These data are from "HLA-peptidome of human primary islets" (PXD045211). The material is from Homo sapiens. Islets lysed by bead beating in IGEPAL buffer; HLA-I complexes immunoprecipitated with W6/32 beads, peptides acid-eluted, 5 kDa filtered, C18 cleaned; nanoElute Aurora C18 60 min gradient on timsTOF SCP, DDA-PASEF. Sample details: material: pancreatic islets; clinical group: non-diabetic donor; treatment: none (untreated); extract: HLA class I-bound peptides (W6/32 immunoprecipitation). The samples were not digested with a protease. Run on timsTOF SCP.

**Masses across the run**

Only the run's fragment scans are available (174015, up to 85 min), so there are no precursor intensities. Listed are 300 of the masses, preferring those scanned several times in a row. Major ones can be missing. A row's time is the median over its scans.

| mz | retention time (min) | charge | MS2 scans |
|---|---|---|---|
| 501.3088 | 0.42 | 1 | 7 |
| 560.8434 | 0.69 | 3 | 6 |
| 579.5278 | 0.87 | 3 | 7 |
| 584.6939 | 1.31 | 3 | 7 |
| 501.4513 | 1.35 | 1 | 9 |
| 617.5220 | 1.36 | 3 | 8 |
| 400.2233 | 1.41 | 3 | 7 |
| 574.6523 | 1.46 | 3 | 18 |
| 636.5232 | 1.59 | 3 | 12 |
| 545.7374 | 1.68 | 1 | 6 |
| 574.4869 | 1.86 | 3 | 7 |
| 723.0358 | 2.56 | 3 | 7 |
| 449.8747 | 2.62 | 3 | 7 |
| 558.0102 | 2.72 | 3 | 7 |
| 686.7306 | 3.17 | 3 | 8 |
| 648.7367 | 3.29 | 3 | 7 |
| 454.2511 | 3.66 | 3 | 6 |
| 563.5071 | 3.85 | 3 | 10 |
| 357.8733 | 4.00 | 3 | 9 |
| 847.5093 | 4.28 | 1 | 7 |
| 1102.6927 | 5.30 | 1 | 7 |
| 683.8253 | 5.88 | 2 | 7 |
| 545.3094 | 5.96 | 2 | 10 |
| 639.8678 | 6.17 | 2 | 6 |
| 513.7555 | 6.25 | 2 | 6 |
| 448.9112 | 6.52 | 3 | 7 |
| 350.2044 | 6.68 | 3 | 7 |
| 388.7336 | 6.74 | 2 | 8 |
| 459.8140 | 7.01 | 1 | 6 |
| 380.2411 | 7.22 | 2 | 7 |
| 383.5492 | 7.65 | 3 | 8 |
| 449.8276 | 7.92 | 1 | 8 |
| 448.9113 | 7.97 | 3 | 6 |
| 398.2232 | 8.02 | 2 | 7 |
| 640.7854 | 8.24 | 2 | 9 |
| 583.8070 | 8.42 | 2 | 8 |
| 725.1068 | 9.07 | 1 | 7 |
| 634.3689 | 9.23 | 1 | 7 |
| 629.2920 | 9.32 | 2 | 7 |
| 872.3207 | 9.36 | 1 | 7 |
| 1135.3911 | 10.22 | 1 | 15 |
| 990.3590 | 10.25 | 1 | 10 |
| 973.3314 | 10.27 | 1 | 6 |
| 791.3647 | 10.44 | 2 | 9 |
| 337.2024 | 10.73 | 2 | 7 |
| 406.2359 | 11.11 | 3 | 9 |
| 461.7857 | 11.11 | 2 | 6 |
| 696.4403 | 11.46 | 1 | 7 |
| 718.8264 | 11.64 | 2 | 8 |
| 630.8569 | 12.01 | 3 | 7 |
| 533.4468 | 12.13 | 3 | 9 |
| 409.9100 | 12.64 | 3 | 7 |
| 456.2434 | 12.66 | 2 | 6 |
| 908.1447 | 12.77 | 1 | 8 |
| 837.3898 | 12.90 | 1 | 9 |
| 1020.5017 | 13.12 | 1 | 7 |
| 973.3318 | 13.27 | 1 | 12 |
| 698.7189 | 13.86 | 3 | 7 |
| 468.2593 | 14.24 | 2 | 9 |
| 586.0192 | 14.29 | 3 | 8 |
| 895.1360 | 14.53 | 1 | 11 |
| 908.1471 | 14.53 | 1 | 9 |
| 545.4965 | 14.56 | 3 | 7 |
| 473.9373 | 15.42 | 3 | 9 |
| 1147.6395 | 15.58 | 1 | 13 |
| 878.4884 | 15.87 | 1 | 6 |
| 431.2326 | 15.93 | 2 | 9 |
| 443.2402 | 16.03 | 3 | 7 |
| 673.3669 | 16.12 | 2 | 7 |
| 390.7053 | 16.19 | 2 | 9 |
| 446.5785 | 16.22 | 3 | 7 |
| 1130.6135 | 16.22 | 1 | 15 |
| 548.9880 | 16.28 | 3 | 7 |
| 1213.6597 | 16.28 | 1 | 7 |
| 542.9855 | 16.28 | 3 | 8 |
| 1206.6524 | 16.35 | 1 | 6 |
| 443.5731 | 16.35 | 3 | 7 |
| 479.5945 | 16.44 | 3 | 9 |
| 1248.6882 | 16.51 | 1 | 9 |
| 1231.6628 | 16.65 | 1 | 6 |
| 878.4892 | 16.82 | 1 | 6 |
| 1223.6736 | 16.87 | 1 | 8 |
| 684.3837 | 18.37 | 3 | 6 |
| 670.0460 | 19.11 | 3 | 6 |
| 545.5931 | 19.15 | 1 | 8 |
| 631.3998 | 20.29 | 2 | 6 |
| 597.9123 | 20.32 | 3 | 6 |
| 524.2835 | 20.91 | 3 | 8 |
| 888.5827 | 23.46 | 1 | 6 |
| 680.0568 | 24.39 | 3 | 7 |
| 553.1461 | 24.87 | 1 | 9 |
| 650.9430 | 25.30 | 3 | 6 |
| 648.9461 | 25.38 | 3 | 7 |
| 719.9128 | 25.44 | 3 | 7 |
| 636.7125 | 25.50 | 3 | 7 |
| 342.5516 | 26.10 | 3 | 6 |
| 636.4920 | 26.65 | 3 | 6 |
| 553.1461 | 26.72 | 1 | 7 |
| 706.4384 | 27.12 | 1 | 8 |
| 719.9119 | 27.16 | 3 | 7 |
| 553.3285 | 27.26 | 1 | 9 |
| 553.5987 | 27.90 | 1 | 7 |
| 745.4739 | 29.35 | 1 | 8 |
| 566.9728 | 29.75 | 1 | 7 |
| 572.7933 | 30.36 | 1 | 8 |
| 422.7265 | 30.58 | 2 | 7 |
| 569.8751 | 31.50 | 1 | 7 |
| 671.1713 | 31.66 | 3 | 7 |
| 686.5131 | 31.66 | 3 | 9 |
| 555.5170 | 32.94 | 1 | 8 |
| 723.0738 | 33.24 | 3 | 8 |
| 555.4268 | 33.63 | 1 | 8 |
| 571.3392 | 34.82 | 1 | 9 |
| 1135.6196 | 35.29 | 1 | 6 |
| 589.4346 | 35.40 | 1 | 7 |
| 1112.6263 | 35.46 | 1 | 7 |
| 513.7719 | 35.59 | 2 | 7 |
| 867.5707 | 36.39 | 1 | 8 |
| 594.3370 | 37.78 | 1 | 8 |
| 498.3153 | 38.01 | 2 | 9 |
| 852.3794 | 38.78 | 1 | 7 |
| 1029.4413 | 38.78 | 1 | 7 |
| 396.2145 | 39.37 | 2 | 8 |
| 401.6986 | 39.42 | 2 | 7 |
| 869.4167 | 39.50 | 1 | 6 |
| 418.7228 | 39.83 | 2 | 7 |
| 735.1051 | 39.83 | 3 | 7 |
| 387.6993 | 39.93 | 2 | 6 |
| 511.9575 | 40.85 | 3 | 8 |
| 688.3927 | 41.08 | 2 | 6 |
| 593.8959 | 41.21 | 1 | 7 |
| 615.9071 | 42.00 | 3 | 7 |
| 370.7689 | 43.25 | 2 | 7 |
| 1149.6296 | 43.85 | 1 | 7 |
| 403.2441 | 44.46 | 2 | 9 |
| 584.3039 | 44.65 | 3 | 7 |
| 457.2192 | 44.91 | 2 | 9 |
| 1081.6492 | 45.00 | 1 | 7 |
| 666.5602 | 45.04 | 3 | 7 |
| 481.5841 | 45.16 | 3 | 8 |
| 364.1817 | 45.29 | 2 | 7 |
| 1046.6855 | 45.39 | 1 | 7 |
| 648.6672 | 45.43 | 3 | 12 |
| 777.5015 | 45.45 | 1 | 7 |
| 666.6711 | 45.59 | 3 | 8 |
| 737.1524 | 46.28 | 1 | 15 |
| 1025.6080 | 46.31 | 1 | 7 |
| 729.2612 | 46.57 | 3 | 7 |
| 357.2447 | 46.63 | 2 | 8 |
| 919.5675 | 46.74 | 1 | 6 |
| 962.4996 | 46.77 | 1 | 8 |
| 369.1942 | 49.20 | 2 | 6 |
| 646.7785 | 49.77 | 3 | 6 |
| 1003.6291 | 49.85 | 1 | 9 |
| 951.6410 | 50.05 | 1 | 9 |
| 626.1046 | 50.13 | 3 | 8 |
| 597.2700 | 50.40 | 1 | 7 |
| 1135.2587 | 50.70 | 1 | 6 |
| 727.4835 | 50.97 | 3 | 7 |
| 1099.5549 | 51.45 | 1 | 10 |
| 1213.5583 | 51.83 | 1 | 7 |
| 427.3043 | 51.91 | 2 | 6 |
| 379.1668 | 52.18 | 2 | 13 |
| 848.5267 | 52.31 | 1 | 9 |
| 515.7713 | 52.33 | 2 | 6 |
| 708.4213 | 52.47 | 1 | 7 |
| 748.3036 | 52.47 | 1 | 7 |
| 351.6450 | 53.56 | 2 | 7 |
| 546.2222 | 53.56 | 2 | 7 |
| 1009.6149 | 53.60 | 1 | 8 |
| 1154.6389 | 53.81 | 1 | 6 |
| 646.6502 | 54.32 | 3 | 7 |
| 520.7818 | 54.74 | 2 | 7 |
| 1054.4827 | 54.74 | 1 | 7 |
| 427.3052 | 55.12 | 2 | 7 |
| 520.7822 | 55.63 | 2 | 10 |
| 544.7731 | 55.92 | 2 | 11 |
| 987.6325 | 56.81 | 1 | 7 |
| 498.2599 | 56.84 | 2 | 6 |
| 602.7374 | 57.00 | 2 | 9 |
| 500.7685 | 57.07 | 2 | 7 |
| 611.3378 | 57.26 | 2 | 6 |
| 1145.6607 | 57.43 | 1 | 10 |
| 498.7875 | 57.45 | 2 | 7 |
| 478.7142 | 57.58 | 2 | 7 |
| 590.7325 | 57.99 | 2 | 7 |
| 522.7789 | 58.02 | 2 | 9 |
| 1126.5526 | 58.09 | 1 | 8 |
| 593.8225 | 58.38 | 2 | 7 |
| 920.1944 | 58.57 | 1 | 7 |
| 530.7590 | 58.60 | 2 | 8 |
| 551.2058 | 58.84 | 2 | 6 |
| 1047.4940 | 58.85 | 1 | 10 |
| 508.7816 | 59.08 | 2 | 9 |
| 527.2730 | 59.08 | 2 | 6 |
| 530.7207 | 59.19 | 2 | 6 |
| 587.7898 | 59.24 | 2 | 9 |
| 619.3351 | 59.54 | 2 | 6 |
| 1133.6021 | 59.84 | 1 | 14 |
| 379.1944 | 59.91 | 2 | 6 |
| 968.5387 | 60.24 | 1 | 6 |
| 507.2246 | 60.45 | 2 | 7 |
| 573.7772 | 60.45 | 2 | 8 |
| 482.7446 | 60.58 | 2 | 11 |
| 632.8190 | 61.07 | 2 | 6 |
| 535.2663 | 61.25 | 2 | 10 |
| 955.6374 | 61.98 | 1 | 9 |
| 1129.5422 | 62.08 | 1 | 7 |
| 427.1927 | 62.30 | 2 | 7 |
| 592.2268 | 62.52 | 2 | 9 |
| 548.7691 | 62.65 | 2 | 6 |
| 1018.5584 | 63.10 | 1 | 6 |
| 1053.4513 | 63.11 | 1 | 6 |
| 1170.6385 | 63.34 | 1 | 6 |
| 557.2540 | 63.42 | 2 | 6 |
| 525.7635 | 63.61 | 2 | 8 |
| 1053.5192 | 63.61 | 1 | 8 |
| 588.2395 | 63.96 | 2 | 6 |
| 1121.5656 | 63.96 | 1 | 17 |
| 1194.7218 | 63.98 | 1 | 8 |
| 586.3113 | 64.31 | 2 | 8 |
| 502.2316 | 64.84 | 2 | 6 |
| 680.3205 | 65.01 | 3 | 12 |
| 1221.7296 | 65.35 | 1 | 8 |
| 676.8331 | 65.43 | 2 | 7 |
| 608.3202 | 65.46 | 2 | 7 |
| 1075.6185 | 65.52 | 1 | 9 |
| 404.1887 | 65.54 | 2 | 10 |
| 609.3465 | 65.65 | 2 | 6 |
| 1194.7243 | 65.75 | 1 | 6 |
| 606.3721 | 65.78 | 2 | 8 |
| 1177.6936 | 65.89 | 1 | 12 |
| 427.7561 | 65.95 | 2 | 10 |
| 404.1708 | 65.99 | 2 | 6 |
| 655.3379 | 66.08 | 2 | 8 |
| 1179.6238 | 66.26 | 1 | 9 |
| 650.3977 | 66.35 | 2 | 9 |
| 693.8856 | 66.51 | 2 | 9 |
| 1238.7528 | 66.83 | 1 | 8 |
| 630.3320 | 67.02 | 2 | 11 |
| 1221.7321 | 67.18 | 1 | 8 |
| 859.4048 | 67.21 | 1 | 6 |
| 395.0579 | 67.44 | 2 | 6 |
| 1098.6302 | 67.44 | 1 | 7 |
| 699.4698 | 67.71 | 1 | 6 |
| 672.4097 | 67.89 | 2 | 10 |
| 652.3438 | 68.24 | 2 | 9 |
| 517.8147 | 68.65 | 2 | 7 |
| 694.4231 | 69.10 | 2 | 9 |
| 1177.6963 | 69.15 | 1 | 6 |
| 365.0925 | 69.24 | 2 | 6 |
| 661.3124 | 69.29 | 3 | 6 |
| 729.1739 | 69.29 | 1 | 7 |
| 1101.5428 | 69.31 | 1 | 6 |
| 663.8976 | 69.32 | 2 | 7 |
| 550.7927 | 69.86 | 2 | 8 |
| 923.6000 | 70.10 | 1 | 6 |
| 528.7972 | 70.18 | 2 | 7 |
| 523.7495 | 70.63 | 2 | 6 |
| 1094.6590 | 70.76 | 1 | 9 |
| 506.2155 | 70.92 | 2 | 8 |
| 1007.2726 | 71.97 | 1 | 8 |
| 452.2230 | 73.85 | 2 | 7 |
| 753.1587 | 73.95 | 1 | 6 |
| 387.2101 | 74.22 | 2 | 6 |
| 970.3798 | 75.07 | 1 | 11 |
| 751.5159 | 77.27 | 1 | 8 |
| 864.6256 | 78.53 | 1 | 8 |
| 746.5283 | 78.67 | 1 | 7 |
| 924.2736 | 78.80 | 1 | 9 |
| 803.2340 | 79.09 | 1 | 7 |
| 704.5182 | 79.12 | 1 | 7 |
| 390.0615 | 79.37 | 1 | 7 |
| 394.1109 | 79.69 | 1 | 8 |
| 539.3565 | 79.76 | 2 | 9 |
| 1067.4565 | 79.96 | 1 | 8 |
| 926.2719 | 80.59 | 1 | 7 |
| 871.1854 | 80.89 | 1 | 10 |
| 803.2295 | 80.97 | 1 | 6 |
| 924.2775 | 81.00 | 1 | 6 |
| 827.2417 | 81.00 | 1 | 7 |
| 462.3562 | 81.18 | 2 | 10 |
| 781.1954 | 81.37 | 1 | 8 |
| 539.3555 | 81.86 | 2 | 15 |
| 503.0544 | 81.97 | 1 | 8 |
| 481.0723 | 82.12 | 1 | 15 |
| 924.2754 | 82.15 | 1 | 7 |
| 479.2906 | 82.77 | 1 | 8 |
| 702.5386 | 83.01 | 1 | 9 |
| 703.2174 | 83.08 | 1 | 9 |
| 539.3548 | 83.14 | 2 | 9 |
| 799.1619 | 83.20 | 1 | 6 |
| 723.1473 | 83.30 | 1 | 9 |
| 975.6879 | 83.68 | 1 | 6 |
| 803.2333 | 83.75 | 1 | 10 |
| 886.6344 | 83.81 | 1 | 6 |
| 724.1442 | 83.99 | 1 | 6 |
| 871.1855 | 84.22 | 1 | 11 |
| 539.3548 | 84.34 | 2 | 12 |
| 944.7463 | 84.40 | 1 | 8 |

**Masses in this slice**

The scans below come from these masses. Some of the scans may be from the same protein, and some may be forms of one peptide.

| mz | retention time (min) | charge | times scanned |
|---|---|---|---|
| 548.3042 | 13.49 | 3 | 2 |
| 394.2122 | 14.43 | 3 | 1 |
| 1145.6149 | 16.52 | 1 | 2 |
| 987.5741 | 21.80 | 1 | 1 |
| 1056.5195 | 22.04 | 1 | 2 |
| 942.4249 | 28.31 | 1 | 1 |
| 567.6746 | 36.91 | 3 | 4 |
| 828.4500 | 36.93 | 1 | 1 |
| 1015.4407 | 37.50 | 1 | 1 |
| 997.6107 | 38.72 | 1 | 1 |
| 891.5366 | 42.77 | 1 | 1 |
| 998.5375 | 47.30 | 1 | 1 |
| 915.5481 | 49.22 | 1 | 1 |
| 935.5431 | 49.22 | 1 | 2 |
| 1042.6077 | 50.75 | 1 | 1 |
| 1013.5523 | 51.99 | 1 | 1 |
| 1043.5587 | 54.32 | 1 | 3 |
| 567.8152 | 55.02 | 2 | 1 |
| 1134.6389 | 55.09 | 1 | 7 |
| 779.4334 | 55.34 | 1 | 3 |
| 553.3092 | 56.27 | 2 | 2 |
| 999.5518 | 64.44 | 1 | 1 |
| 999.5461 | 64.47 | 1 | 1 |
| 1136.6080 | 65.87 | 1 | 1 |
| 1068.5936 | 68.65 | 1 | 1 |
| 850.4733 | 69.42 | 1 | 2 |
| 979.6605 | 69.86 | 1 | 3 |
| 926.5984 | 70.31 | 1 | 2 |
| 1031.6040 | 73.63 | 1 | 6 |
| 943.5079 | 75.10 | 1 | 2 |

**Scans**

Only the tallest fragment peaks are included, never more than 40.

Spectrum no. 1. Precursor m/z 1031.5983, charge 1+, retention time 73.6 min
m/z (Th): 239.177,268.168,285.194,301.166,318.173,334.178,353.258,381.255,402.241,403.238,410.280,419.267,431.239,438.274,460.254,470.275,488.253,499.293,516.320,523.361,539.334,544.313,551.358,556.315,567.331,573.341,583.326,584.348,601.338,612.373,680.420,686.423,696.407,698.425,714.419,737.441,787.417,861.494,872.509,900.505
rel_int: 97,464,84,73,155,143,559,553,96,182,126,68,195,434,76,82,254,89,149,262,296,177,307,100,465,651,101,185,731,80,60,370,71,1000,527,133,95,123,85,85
Peptide call: GLYPGLIWL
Probability: 99%
Other contenders: nothing close
From: Interferon regulatory factor 6 (IRF6, O14896)
Labelled peaks: y6 (698.425), y7 +Y (861.494), b3 +GLY (334.178), b4 +P (431.239), b5 +G (488.253), b6 +L (601.338), b7 +I (714.419), b8 +W (900.505), b6-H2O (583.326), b7-H2O (696.407), a4 (403.238), a5 (460.254), a6 (573.341), a7 (686.423), a8 (872.509), internal-PGL (268.168), internal-PGLI (381.255), internal-GLIW (470.275), internal-PGLIW (567.331)

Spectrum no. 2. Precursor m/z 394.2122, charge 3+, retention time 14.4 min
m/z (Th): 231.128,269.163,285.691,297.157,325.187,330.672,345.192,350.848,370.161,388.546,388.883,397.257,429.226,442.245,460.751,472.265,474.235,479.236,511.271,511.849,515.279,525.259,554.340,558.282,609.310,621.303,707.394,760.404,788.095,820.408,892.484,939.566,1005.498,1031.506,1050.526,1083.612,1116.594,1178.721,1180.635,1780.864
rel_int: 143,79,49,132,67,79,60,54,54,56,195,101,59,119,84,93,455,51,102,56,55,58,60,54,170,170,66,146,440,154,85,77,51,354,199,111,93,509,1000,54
Peptide call: TRSEFYKHI
Probability: 99%
Other contenders: nothing close
From: Actin-related protein 2 (ACTR2, P61160)
Labelled peaks: y2 +HI (269.163), y3 +K (397.257), y5 +FY (707.394), b3 +TRS (345.192), b4 +E (474.235), b5 +F (621.303), b8²⁺ +YKH (525.259), b8-H2O (1031.506), precursor (1180.635), internal-YKH (429.226)

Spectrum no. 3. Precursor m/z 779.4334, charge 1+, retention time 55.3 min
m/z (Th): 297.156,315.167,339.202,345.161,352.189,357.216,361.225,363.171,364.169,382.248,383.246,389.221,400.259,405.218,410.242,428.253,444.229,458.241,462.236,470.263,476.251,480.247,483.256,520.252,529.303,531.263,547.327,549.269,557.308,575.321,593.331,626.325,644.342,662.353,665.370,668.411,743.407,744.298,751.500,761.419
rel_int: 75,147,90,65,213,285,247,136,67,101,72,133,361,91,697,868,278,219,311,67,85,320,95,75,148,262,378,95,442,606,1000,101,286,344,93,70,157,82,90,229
Peptide call: SVIGAFSV
Probability: 98%
Other contenders: nothing close
From: Magnesium transporter NIPA2 (NIPA2, Q8N8Q9) (or a close relative)
Labelled peaks: y3 +FSV (352.189), y5 +GA (480.247), y6 +I (593.331), b4 (357.216), b5 +A (428.253), b6 +F (575.321), b7 +S (662.353), y4-H2O (405.218), y5-H2O (462.236), b4-H2O (339.202), b5-H2O (410.242), b6-H2O (557.308), b7-H2O (644.342), a5 (400.259), a6 (547.327), precursor-H2O (761.419), internal-GAFS (363.171), internal-IGAF (389.221), internal-GAFS+i (364.169)

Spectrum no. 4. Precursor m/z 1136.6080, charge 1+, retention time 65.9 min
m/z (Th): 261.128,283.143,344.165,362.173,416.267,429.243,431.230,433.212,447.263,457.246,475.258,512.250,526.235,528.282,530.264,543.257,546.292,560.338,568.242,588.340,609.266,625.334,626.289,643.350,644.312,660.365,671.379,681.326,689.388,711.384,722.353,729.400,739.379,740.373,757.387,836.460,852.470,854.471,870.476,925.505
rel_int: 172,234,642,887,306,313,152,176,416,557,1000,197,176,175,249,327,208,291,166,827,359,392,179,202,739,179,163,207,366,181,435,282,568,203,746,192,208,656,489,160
Peptide call: NPAPYTIITF
Probability: 95%
Other contenders: NPAYPTIITF [5%]
The peaks leave doubt about the order of one residue pair.
From: V-type proton ATPase 116 kDa subunit a 3 (TCIRG1, Q13488) (or a close relative)
Labelled peaks for the first candidate: y7 (854.471), y8 +A (925.505), b3 +NPA (283.143), b5 +PY (543.257), b6 +T (644.312), b7 +I (757.387), b8 +I (870.476), y7-H2O (836.460), b5-NH3 (526.235), b6-H2O (626.289), b7-H2O (739.379), b7-NH3 (740.373), b8-H2O (852.470), a7 (729.400), internal-PYT-H2O (344.165), internal-PYT (362.173), internal-APYT (433.212), internal-PYTI (475.258), internal-PAPYT (530.264), internal-PYTII (588.340), internal-PAPYTI (643.350), internal-PYTIIT (689.388)

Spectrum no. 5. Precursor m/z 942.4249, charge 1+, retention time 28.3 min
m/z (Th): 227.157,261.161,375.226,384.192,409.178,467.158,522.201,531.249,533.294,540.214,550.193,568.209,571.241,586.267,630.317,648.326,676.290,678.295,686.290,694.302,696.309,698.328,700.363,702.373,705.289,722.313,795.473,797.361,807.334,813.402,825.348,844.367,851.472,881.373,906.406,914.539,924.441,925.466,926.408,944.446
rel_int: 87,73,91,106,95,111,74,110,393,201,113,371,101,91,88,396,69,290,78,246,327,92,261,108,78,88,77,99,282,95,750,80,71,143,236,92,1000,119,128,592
Peptide call: MYDGTKEV
Probability: 99%
Other contenders: nothing close
From: Interferon regulatory factor 6 (IRF6, O14896)
Labelled peaks: y3 +KEV (375.226), y5 +GT (533.294), y6 +D (648.326), b4 (467.158), b5 +T (568.209), b6 +K (696.309), b7 +E (825.348), y6-H2O (630.317), b5-H2O (550.193), b6-H2O (678.295), b7-H2O (807.334), a5 (540.214), a7 (797.361)

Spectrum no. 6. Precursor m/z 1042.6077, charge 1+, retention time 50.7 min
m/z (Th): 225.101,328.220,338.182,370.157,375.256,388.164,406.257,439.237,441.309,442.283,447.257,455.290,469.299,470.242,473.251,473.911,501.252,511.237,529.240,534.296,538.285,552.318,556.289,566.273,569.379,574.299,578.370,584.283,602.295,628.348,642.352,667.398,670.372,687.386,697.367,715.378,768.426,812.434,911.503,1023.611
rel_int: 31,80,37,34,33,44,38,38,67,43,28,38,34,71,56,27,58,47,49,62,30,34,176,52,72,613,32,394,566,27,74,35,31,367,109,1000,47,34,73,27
Peptide call: TLYSHLPVI
Probability: 85%
Other contenders: AAIAM[Oxidation]QLPVL [15%]
The evidence is split between these peptides.
From: Protein DEPP1 (DEPP1, Q9NTK1)
Labelled peaks for the first candidate: y4 (441.309), y5 +H (578.370), b5 (602.295), b6 +L (715.378), b7 +P (812.434), b8 +V (911.503), b5-H2O (584.283), b6-H2O (697.367), a5 (574.299), a6 (687.386), internal-SH (225.101), internal-SHL (338.182), internal-YSH-H2O (370.157), internal-YSH (388.164), internal-LYSH (501.252)

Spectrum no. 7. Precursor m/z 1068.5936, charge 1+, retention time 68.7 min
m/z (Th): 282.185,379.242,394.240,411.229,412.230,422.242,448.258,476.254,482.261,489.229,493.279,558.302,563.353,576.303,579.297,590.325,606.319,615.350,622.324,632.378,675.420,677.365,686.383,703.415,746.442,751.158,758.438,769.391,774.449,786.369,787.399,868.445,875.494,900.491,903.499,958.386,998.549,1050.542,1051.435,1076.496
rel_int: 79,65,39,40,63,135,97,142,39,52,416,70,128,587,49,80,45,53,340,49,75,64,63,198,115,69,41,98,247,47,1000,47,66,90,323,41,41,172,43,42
Peptide call: APLPNPLAEF
Probability: 99%
Other contenders: nothing close
From: Kelch-like protein 42 (KLHL42, Q9P2K6)
Labelled peaks: y5 (576.303), y7 +PN (787.399), y8 +L (900.491), b3 +APL (282.185), b4 +P (379.242), b5 +N (493.279), b6 +P (590.325), b7 +L (703.415), b8 +A (774.449), b9 +E (903.499), y5-H2O (558.302), y7-H2O (769.391), b5-NH3 (476.254), b7-NH3 (686.383), a7 (675.420), a9 (875.494), precursor-H2O (1050.542), internal-PLAE (411.229), internal-PLPN (422.242), internal-PNPLAE (622.324), internal-PLPNPL (632.378)

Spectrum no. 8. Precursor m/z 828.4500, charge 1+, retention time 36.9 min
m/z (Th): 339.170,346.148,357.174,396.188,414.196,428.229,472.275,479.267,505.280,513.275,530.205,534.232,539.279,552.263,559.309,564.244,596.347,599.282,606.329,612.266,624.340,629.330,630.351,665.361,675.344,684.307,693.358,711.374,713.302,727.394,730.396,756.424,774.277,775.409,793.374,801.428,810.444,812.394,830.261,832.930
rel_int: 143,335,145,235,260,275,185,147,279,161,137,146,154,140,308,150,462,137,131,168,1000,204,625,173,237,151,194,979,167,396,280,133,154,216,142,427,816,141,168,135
Peptide call: TPASGPLSV
Probability: 99%
Other contenders: nothing close
From: AF4/FMR2 family member 1 (AFF1, P51825)
Labelled peaks: y5 (472.275), y6 +S (559.309), y7 +A (630.351), y8 +P (727.394), b4 (357.174), b5 +G (414.196), b7 +PL (624.340), b8 +S (711.374), b4-H2O (339.170), b5-H2O (396.188), b7-H2O (606.329), b8-H2O (693.358), a7 (596.347), precursor-H2O (810.444)

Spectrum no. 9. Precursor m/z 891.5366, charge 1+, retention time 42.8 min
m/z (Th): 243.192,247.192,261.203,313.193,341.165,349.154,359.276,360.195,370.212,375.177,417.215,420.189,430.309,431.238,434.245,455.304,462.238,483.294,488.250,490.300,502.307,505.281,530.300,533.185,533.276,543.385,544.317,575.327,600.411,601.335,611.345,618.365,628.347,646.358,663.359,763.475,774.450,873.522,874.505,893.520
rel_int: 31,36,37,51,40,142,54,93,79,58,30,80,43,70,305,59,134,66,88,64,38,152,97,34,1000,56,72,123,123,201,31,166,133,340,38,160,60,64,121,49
Peptide call: GAYGLALKV
Probability: 95%
Other contenders: GSFGLALKV [5%]
The evidence is split between these peptides.
From: Tensin-2 (TNS2, Q63HR2)
Labelled peaks for the first candidate: y4 (430.309), y5 +L (543.385), y6 +G (600.411), y7 +Y (763.475), b4 (349.154), b5 +L (462.238), b6 +A (533.276), b7 +L (646.358), b8 +K (774.450), b7-H2O (628.347), a5 (434.245), a6 (505.281), a7 (618.365), precursor-H2O (873.522), precursor-NH3 (874.505)

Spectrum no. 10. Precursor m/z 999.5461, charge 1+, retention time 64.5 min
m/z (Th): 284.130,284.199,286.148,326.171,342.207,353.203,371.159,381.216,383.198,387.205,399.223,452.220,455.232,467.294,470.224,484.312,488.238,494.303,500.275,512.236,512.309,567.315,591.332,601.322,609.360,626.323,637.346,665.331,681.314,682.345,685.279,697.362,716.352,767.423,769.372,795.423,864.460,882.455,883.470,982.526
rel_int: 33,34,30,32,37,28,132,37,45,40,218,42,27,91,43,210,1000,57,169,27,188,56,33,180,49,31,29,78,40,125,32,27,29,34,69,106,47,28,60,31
Peptide call: GLLDLPDASV
Probability: 99%
Other contenders: nothing close
From: V-type proton ATPase 116 kDa subunit a 3 (TCIRG1, Q13488)
Labelled peaks: y5 (488.238), y6 +L (601.322), y7 +D (716.352), b3 +GLL (284.199), b4 +D (399.223), b5 +L (512.309), b6 +P (609.360), b8 +DA (795.423), b9 +S (882.455), y5-H2O (470.224), b5-H2O (494.303), b9-H2O (864.460), a5 (484.312), a8 (767.423), precursor-NH3 (982.526), internal-PDA (284.130), internal-DLP (326.171), internal-LLD (342.207), internal-PDAS (371.159)

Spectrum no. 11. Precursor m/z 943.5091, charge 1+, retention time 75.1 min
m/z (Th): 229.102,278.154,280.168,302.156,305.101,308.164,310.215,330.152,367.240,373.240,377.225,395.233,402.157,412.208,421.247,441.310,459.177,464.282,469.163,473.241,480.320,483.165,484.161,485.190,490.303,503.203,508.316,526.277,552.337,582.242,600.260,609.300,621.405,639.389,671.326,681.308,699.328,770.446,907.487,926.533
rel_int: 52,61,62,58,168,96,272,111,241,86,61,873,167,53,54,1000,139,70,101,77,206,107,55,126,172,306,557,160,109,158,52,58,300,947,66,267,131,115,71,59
Peptide call: [Acetyl]-MMPTPVIL
Probability: 99%
Other contenders: nothing close
From: T-complex protein 1 subunit eta (CCT7, Q99832)
Labelled peaks: y4 (441.310), y7 +MPT (770.446), b2 +[Acetyl]-MM (305.101), b3 +P (402.157), b4 +T (503.203), b5 +P (600.260), b6 +V (699.328), y6-H2O (621.405), b4-H2O (485.190), b5-H2O (582.242), b6-H2O (681.308), a6 (671.326), internal-MP (229.102), internal-PVI (310.215), internal-MPT (330.152), internal-PTPV (395.233), internal-PTPVI (508.316)

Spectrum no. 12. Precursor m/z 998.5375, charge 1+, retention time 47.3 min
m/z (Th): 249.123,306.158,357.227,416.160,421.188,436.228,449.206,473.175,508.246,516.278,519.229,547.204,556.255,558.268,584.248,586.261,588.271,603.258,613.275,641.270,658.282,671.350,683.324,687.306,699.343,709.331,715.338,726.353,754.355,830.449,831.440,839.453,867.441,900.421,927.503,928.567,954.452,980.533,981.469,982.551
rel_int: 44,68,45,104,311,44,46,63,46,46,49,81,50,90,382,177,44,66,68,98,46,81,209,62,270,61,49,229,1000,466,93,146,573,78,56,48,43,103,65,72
Peptide call: APHDYGLIL
Probability: 99%
Other contenders: nothing close
From: Protein SEC13 homolog (SEC13, P55735)
Labelled peaks: y7 (830.449), y8 +P (927.503), b3 +APH (306.158), b4 +D (421.188), b5 +Y (584.248), b6 +G (641.270), b7 +L (754.355), b8 +I (867.441), a5 (556.255), a6 (613.275), a7 (726.353), a8 (839.453), precursor-H2O (980.533), internal-HDY (416.160), internal-DYGL (449.206), internal-HDYG (473.175), internal-PHDYGL (683.324), y7+i (831.440)

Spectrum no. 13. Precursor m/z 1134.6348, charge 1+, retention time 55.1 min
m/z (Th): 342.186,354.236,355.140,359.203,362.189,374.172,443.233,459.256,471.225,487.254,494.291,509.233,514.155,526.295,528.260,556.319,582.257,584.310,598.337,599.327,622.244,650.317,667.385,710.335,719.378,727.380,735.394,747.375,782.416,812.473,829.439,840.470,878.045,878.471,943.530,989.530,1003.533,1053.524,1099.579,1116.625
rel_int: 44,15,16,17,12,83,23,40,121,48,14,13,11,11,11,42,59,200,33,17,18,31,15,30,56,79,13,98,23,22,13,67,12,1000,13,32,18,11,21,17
Peptide call: KQPPFEIYL
Probability: 95%
Other contenders: nothing close
From: Interferon regulatory factor 6 (IRF6, O14896)
Labelled peaks: y7 (878.471), b5 (598.337), b6 +E (727.380), b7 +I (840.470), b8 +Y (1003.533), a7 (812.473), precursor-H2O (1116.625), internal-PPF (342.186), internal-PFE (374.172), internal-PPFE (471.225), internal-PFEI (487.254), internal-PPFEI (584.310), internal-PFEIY (650.317), internal-PPFEIY (747.375)

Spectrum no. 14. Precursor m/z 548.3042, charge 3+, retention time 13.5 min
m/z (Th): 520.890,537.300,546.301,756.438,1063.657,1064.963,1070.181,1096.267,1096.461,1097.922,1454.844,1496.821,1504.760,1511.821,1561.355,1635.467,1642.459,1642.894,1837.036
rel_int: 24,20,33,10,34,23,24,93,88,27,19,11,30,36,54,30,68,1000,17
Peptide call: not identified

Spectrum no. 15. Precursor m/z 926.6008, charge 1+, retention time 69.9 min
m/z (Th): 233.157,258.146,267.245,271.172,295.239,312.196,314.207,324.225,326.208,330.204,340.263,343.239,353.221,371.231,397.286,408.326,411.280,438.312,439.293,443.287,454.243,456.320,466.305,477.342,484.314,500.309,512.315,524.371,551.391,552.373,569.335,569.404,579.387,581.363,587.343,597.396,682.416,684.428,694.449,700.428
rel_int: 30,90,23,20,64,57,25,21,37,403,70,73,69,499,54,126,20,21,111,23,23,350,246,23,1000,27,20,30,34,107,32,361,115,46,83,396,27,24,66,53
Peptide call: LLISGLPTI
Probability: 98%
Other contenders: nothing close
From: E3 ubiquitin-protein ligase HUWE1 (HUWE1, Q7Z6Z7)
Labelled peaks: y3 +PTI (330.204), y4 +L (443.287), y5 +G (500.309), y6 +S (587.343), y7 +I (700.428), b3 +LLI (340.263), b5 +SG (484.314), b6 +L (597.396), b7 +P (694.449), y3-H2O (312.196), y6-H2O (569.335), y7-H2O (682.416), b5-H2O (466.305), b6-H2O (579.387), a5 (456.320), a6 (569.404), internal-ISG (258.146), internal-LIS (314.207), internal-LISG (371.231)

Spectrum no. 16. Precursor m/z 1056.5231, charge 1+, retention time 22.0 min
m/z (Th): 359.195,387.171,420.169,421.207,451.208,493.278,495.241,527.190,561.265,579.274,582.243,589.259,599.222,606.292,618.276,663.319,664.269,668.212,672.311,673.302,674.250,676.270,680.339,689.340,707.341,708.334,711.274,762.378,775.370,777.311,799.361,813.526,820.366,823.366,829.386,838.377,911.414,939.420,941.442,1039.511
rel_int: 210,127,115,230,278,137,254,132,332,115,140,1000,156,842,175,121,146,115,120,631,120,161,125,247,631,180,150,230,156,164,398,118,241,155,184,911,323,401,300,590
Peptide call: KEYGQTMTV
Probability: 99%
Other contenders: nothing close
From: Interferon regulatory factor 6 (IRF6, O14896)
Labelled peaks: y4 (451.208), y5 +Q (579.274), y7 +YG (799.361), b3 +KEY (421.207), b5 +GQ (606.292), b6 +T (707.341), b7 +M (838.377), b8 +T (939.420), y5-H2O (561.265), y6-H2O (618.276), b5-NH3 (589.259), b6-H2O (689.340), b7-H2O (820.366), a8 (911.414), precursor-NH3 (1039.511), b6+i (708.334)

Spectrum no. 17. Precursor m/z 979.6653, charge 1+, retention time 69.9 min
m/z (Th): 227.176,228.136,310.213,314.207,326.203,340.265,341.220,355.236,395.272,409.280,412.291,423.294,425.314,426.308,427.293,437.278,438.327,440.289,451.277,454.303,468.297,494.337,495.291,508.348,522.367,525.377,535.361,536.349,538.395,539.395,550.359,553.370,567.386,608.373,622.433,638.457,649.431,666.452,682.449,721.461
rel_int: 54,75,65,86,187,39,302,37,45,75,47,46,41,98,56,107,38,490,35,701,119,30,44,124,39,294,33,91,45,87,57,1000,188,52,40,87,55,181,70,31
Peptide call: ILVQVIPVV
Probability: 99%
Other contenders: nothing close
From: Interferon regulatory factor 6 (IRF6, O14896)
Labelled peaks: y3 +PVV (314.207), y4 +I (427.293), b2 +IL (227.176), b4 +VQ (454.303), b5 +V (553.370), b6 +I (666.452), y4-H2O (409.280), b4-NH3 (437.278), b5-H2O (535.361), b5-NH3 (536.349), b6-NH3 (649.431), a4 (426.308), a5 (525.377), a6 (638.457), internal-VQ (228.136), internal-VIP (310.213), internal-LVQ (341.220), internal-LVQV (440.289)

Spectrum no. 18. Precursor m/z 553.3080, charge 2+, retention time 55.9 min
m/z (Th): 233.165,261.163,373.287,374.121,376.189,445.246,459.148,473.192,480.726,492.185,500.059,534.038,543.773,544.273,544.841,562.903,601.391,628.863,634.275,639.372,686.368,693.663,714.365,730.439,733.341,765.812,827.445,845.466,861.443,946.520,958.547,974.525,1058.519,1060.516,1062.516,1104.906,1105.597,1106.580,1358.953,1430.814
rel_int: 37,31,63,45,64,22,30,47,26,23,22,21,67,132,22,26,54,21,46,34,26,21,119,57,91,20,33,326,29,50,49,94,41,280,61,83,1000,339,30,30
Peptide call: FLDEEVKLI
Probability: 99%
Other contenders: nothing close
From: Ferritin light chain (FTL, P02792)
Labelled peaks: y3 +KLI (373.287), y5 +EV (601.391), y6 +E (730.439), y7 +D (845.466), y8 +L (958.547), b2 +FL (261.163), b3 +D (376.189), b5 +EE (634.275), b6 +V (733.341), b7 +K (861.443), b8 +L (974.525), y7-H2O (827.445), a2 (233.165), a8 (946.520), internal-DEE (374.121), internal-DEEV (473.192)

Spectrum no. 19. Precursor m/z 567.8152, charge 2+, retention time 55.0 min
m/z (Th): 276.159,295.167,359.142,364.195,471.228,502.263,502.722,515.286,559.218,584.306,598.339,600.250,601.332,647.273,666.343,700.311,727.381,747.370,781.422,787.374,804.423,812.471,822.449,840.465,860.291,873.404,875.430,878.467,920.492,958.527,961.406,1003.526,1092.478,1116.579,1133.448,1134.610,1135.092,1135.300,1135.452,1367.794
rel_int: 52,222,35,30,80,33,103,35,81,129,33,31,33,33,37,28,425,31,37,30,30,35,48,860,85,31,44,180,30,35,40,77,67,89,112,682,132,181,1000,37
Same neutral mass as scan 13, at another charge and at about the same time. Shared peaks include scan 13's b5, b6, b7, b8 and y7.
Peptide call: KQPPFEIYL
Probability: 99%
Other contenders: nothing close
From: Interferon regulatory factor 6 (IRF6, O14896)
Labelled peaks: y2 +YL (295.167), y6 (781.422), y7 +P (878.467), b5 (598.339), b6 +E (727.381), b6²⁺ (364.195), b7 +I (840.465), b8 +Y (1003.526), b8²⁺ (502.263), y5-H2O (666.343), b7-H2O (822.449), a7 (812.471), precursor (1134.610), internal-PPFE (471.228), internal-PPFEI (584.306), internal-PPFEIY (747.370)

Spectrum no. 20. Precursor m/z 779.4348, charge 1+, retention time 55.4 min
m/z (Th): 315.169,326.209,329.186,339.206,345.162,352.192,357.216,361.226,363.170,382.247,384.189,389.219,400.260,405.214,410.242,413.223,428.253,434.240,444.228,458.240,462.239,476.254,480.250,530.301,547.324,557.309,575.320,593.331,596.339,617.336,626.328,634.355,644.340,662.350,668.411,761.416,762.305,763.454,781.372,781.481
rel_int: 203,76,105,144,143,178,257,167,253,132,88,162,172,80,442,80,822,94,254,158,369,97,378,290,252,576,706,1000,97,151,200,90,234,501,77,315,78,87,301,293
The same precursor as scan 3 and at about the same time. Shared peaks include that scan's b4, b5, b6, b7, y3, y5 and y6.
Peptide call: SVIGAFSV
Probability: 95%
Other contenders: nothing close
From: Magnesium transporter NIPA2 (NIPA2, Q8N8Q9) (or a close relative)
Labelled peaks: y3 +FSV (352.192), y5 +GA (480.250), y6 +I (593.331), b4 (357.216), b5 +A (428.253), b6 +F (575.320), b7 +S (662.350), y4-H2O (405.214), y5-H2O (462.239), b4-H2O (339.206), b5-H2O (410.242), b6-H2O (557.309), b7-H2O (644.340), a5 (400.260), a6 (547.324), a7 (634.355), precursor-H2O (761.416), internal-GAFS (363.170), internal-IGAF (389.219)

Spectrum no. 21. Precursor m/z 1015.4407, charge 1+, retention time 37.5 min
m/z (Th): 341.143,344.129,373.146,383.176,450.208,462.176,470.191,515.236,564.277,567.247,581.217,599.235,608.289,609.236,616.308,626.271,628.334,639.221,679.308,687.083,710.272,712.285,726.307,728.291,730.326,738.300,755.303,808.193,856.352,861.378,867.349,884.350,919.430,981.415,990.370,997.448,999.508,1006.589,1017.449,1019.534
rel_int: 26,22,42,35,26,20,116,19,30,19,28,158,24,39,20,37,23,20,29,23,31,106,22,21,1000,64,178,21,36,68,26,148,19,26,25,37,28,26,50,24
Peptide call: GPMPDQEEL
Probability: 99%
Other contenders: nothing close
From: Interferon regulatory factor 6 (IRF6, O14896)
Labelled peaks: y6 (730.326), y7 +M (861.378), b4 (383.176), b6 +DQ (626.271), b7 +E (755.303), b8 +E (884.350), b6-NH3 (609.236), a8 (856.352), precursor-H2O (997.448), internal-PDQ (341.143), internal-MPD (344.129), internal-PDQE (470.191), internal-PDQEE (599.235)

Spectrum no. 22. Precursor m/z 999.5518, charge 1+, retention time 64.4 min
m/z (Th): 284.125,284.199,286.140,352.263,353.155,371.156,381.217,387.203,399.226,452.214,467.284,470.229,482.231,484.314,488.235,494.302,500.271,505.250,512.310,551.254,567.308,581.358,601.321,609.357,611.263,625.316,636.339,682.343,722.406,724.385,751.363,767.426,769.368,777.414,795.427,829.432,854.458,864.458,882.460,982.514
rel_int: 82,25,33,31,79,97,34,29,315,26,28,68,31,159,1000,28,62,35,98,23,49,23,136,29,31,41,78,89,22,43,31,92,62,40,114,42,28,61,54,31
The same precursor as scan 10 and at about the same time. The peaks in common include that scan's b3, b4, b5, b6, b8, b9, y5 and y6.
Peptide call: GLLDLPDASV
Probability: 99%
Other contenders: nothing close
From: V-type proton ATPase 116 kDa subunit a 3 (TCIRG1, Q13488)
Labelled peaks: y5 (488.235), y6 +L (601.321), y8 +LD (829.432), b3 +GLL (284.199), b4 +D (399.226), b5 +L (512.310), b6 +P (609.357), b7 +D (724.385), b8 +A (795.427), b9 +S (882.460), y5-H2O (470.229), b5-H2O (494.302), b8-H2O (777.414), b9-H2O (864.458), a5 (484.314), a8 (767.426), a9 (854.458), precursor-NH3 (982.514), internal-PDA (284.125), internal-PDAS (371.156)

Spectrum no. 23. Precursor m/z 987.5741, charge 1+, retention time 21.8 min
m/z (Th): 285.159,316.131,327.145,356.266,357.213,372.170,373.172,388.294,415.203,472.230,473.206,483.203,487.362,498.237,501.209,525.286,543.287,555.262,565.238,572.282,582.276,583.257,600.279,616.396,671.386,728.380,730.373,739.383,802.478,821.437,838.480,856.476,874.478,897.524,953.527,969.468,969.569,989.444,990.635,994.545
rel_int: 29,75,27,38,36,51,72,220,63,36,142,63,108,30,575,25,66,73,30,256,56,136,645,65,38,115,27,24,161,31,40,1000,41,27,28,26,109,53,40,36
Peptide call: GQWEVKKI
Probability: 99%
Other contenders: nothing close
From: Protein SEC13 homolog (SEC13, P55735)
Labelled peaks: y3 +KKI (388.294), y4 +V (487.362), y5 +E (616.396), y6 +W (802.478), b3 +GQW (372.170), b4 +E (501.209), b5 +V (600.279), b6 +K (728.380), b7 +K (856.476), b4-H2O (483.203), b5-H2O (582.276), b5-NH3 (583.257), b7-H2O (838.480), a5 (572.282), precursor-H2O (969.569), internal-WE (316.131), internal-VKK (356.266), internal-EVK (357.213), internal-WEV (415.203), internal-WEVK (543.287)

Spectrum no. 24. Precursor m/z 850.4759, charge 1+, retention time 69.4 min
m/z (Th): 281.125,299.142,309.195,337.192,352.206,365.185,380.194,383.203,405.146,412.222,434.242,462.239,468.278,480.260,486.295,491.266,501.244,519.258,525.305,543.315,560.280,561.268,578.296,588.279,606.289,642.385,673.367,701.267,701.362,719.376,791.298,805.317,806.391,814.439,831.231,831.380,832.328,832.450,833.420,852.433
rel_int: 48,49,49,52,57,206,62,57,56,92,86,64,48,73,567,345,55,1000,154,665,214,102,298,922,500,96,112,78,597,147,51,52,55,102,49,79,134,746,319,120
Peptide call: [Gln->pyro-Glu]-QPVGPGSLL
Probability: 99%
Other contenders: nothing close
From: A-type voltage-gated potassium channel KCND1 (KCND1, Q9NSA2)
Labelled peaks: y5 (486.295), y6 +G (543.315), y7 +V (642.385), b4 (365.185), b5 +P (462.239), b6 +G (519.258), b7 +S (606.289), b8 +L (719.376), y5-H2O (468.278), y6-H2O (525.305), b6-H2O (501.244), b7-H2O (588.279), b8-H2O (701.362), a4 (337.192), a5 (434.242), a6 (491.266), a7 (578.296), precursor-H2O (832.450), internal-GPGS (299.142)

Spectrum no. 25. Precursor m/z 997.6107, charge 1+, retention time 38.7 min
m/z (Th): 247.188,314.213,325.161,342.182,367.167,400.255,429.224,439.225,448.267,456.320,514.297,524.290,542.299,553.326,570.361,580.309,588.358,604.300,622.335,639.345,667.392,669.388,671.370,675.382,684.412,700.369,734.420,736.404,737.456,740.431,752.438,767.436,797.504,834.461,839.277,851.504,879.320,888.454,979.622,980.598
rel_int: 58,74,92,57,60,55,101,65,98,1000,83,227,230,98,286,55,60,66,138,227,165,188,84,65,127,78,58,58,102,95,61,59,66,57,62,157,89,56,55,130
Peptide call: SILNNPIVK
Probability: 99%
Other contenders: nothing close
From: DBIRD complex subunit ZNF326 (ZNF326, Q5BKZ1)
Labelled peaks: y4 (456.320), y5 +N (570.361), y6 +N (684.412), y7 +L (797.504), b3 +SIL (314.213), b5 +NN (542.299), b6 +P (639.345), b7 +I (752.438), b8 +V (851.504), y5-NH3 (553.326), y6-NH3 (667.392), b5-H2O (524.290), b6-NH3 (622.335), b7-H2O (734.420), b8-NH3 (834.461), a5 (514.297), precursor-H2O (979.622), precursor-NH3 (980.598), internal-LNN (342.182)

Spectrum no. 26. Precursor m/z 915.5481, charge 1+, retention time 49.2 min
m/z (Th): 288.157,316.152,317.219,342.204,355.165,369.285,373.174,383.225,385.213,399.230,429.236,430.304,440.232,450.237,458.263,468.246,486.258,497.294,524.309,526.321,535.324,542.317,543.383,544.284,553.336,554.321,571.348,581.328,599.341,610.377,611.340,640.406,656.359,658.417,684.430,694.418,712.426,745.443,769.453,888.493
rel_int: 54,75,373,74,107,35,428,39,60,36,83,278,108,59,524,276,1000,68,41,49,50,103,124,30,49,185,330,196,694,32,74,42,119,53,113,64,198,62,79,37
Peptide call: GLSDIILGK
Probability: 99%
Other contenders: nothing close
From: Epidermal growth factor receptor substrate 15-like 1 (EPS15L1, Q9UBC2)
Labelled peaks: y3 +LGK (317.219), y4 +I (430.304), y5 +I (543.383), y6 +D (658.417), y7 +S (745.443), b4 (373.174), b5 +I (486.258), b6 +I (599.341), b7 +L (712.426), b8 +G (769.453), y6-H2O (640.406), b4-H2O (355.165), b5-H2O (468.246), b6-H2O (581.328), b7-H2O (694.418), a5 (458.263), a6 (571.348), a7 (684.430), internal-LSD (316.152), internal-DII (342.204), internal-LSDI (429.236)

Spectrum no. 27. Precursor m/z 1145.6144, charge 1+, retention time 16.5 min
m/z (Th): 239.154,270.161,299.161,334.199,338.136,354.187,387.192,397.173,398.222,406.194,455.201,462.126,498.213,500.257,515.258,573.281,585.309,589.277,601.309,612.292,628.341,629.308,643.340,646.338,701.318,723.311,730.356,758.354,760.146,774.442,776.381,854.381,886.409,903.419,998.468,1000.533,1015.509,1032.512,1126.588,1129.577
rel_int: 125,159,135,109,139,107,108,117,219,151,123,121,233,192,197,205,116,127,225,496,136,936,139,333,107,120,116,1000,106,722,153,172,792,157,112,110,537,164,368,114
Peptide call: GQWKEEQKL
Probability: 98%
Other contenders: nothing close
From: Protein SEC13 homolog (SEC13, P55735)
Labelled peaks: y5 (646.338), y6 +K (774.442), b4 (500.257), b5 +E (629.308), b6 +E (758.354), b7 +Q (886.409), y5-H2O (628.341), b5-NH3 (612.292), a5 (601.309), a6 (730.356), internal-KEE (387.192)

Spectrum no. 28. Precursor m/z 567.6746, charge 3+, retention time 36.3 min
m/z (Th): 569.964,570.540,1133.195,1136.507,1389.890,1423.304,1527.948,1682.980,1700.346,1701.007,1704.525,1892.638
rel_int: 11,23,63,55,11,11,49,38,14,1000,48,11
Peptide call: unknown

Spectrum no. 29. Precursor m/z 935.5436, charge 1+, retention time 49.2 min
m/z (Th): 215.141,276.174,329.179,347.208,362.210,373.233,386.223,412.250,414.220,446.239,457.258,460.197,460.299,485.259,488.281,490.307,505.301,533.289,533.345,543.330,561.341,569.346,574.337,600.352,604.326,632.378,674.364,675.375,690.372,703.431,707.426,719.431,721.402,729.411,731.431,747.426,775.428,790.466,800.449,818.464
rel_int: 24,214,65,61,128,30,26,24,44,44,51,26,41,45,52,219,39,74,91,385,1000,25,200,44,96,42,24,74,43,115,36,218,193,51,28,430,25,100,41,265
Peptide call: TIFKAWAV
Probability: 99%
Other contenders: nothing close
From: Interferon regulatory factor 6 (IRF6, O14896)
Labelled peaks: y4 (446.239), y5 +K (574.337), y6 +F (721.402), b2 +TI (215.141), b3 +F (362.210), b4 +K (490.307), b5 +A (561.341), b6 +W (747.426), b7 +A (818.464), b5-H2O (543.330), b6-H2O (729.411), b7-H2O (800.449), a5 (533.345), a6 (719.431), a7 (790.466), internal-FK (276.174), internal-FKA (347.208), internal-KAW (386.223), internal-KAWA (457.258), internal-IFKA (460.299), internal-FKAW (533.289)

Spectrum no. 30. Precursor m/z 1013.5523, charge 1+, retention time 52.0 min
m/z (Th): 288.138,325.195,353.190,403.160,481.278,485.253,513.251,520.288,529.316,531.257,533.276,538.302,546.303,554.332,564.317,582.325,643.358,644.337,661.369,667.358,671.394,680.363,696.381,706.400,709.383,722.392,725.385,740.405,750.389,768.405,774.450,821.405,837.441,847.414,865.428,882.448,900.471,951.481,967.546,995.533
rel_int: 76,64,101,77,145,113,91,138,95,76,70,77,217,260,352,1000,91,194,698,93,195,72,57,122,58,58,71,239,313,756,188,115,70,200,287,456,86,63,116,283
Peptide call: [Gln->pyro-Glu]-QQIKTWNI
Probability: 99%
Other contenders: nothing close
From: E3 ubiquitin-protein ligase HUWE1 (HUWE1, Q7Z6Z7)
Labelled peaks: y4 (533.276), y5 +K (661.369), y6 +I (774.450), b4 (481.278), b5 +T (582.325), b6 +W (768.405), b7 +N (882.448), y5-H2O (643.358), y5-NH3 (644.337), b5-H2O (564.317), b6-H2O (750.389), b7-NH3 (865.428), a5 (554.332), a6 (740.405), precursor-H2O (995.533), internal-TW (288.138), internal-IKTW (529.316)

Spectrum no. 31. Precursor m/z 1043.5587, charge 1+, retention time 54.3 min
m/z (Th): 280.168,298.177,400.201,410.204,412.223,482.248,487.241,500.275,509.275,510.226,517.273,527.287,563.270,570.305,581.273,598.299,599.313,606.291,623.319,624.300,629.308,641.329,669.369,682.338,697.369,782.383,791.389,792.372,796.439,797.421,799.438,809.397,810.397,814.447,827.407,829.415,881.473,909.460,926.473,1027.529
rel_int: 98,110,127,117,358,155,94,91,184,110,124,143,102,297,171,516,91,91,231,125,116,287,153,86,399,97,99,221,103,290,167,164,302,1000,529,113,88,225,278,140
Peptide call: TQPTVNWVV
Probability: 99%
Other contenders: nothing close
From: Epidermal growth factor receptor substrate 15-like 1 (EPS15L1, Q9UBC2)
Labelled peaks: y4 (517.273), y7 +PTV (814.447), b5 (527.287), b6 +N (641.329), b7 +W (827.407), b8 +V (926.473), y5-NH3 (599.313), y7-H2O (796.439), y7-NH3 (797.421), b4-H2O (410.204), b5-H2O (509.275), b6-H2O (623.319), b6-NH3 (624.300), b7-H2O (809.397), b8-NH3 (909.460), internal-PTV-H2O (280.168), internal-PTV (298.177), internal-VNW (400.201), internal-PTVN (412.223), internal-PTVNW (598.299), internal-PTVNWV (697.369)

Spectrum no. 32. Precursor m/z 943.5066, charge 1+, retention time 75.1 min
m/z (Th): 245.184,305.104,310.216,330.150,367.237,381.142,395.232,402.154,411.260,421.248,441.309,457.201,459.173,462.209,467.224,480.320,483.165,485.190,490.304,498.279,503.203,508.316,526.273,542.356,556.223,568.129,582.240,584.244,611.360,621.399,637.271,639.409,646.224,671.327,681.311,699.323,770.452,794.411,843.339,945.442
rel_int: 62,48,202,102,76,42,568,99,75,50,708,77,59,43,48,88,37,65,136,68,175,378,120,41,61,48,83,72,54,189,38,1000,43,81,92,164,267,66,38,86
The same precursor as scan 11 and at about the same time. Shared peaks include that scan's b2, b3, b4, b6, y4 and y7.
Peptide call: [Acetyl]-MMPTPVIL
Probability: 99%
Other contenders: nothing close
From: T-complex protein 1 subunit eta (CCT7, Q99832)
Labelled peaks: y2 +IL (245.184), y4 +PV (441.309), y5 +T (542.356), y6 +P (639.409), y7 +M (770.452), b2 +[Acetyl]-MM (305.104), b3 +P (402.154), b4 +T (503.203), b6 +PV (699.323), y6-H2O (621.399), b4-H2O (485.190), b5-H2O (582.240), b6-H2O (681.311), a6 (671.327), internal-PVI (310.216), internal-MPT (330.150), internal-PTPV (395.232), internal-TPVI (411.260), internal-PTPVI (508.316)

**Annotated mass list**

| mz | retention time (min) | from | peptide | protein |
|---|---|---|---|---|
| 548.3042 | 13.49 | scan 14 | no label | - |
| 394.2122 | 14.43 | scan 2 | TRSEFYKHI | ACTR2 |
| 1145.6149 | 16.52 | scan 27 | GQWKEEQKL | SEC13 |
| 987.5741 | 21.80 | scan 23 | GQWEVKKI | SEC13 |
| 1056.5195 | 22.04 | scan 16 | KEYGQTMTV | IRF6 |
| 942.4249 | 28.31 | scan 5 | MYDGTKEV | IRF6 |
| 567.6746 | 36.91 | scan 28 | no label | - |
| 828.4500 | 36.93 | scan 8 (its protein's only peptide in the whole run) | TPASGPLSV | AFF1 (rests on one peptide) |
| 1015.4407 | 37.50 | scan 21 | GPMPDQEEL | IRF6 |
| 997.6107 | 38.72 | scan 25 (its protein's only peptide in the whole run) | SILNNPIVK | ZNF326 (rests on one peptide) |
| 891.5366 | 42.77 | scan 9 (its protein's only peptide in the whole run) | GAYGLALKV | TNS2 (rests on one peptide) |
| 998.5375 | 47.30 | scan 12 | APHDYGLIL | SEC13 |
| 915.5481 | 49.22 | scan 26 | GLSDIILGK | EPS15L1 |
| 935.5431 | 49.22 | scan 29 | TIFKAWAV | IRF6 |
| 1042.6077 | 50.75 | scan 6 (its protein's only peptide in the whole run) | TLYSHLPVI | DEPP1 (rests on one peptide) |
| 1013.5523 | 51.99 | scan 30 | [Gln->pyro-Glu]-QQIKTWNI | HUWE1 |
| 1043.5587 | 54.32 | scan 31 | TQPTVNWVV | EPS15L1 |
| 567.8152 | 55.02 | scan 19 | KQPPFEIYL | IRF6 |
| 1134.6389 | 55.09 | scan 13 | KQPPFEIYL | IRF6 |
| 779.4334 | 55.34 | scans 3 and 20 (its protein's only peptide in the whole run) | SVIGAFSV | NIPA2 (or a close relative) (rests on one peptide) |
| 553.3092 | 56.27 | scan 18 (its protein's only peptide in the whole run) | FLDEEVKLI | FTL (rests on one peptide) |
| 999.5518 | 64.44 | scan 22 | GLLDLPDASV | TCIRG1 |
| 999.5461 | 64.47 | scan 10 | GLLDLPDASV | TCIRG1 |
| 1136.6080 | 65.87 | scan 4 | NPAPYTIITF | TCIRG1 (or a close relative) |
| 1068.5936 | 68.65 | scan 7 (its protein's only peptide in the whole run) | APLPNPLAEF | KLHL42 (rests on one peptide) |
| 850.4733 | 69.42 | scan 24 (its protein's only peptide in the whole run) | [Gln->pyro-Glu]-QPVGPGSLL | KCND1 (rests on one peptide) |
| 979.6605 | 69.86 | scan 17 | ILVQVIPVV | IRF6 |
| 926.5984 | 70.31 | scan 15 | LLISGLPTI | HUWE1 |
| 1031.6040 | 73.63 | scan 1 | GLYPGLIWL | IRF6 |
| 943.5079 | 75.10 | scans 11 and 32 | [Acetyl]-MMPTPVIL | CCT7 |

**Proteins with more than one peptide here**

- Scans 1, 5, 13, 16, 17, 19, 21 and 29: 7 peptides of Interferon regulatory factor 6 (IRF6, O14896). These scans cover residues 21-29, 55-62, 96-103, 235-243, 257-265, 365-373 and 390-398 of its 467 residues.
- Scans 4, 10 and 22: 2 peptides of V-type proton ATPase 116 kDa subunit a 3 (TCIRG1, Q13488). These scans cover residues 387-396 and 677-686 of its 830 residues. 1 of the peptides could also come from a close relative.
- Scans 12, 23 and 27: 3 peptides of Protein SEC13 homolog (SEC13, P55735). These scans cover residues 112-120, 138-145 and 200-208 of its 322 residues.
- Scans 15 and 30: 2 peptides of E3 ubiquitin-protein ligase HUWE1 (HUWE1, Q7Z6Z7). These scans cover residues 39-46 and 4249-4257 of its 4374 residues.
- Scans 26 and 31: 2 peptides of Epidermal growth factor receptor substrate 15-like 1 (EPS15L1, Q9UBC2). These scans cover residues 47-55 and 263-271 of its 864 residues.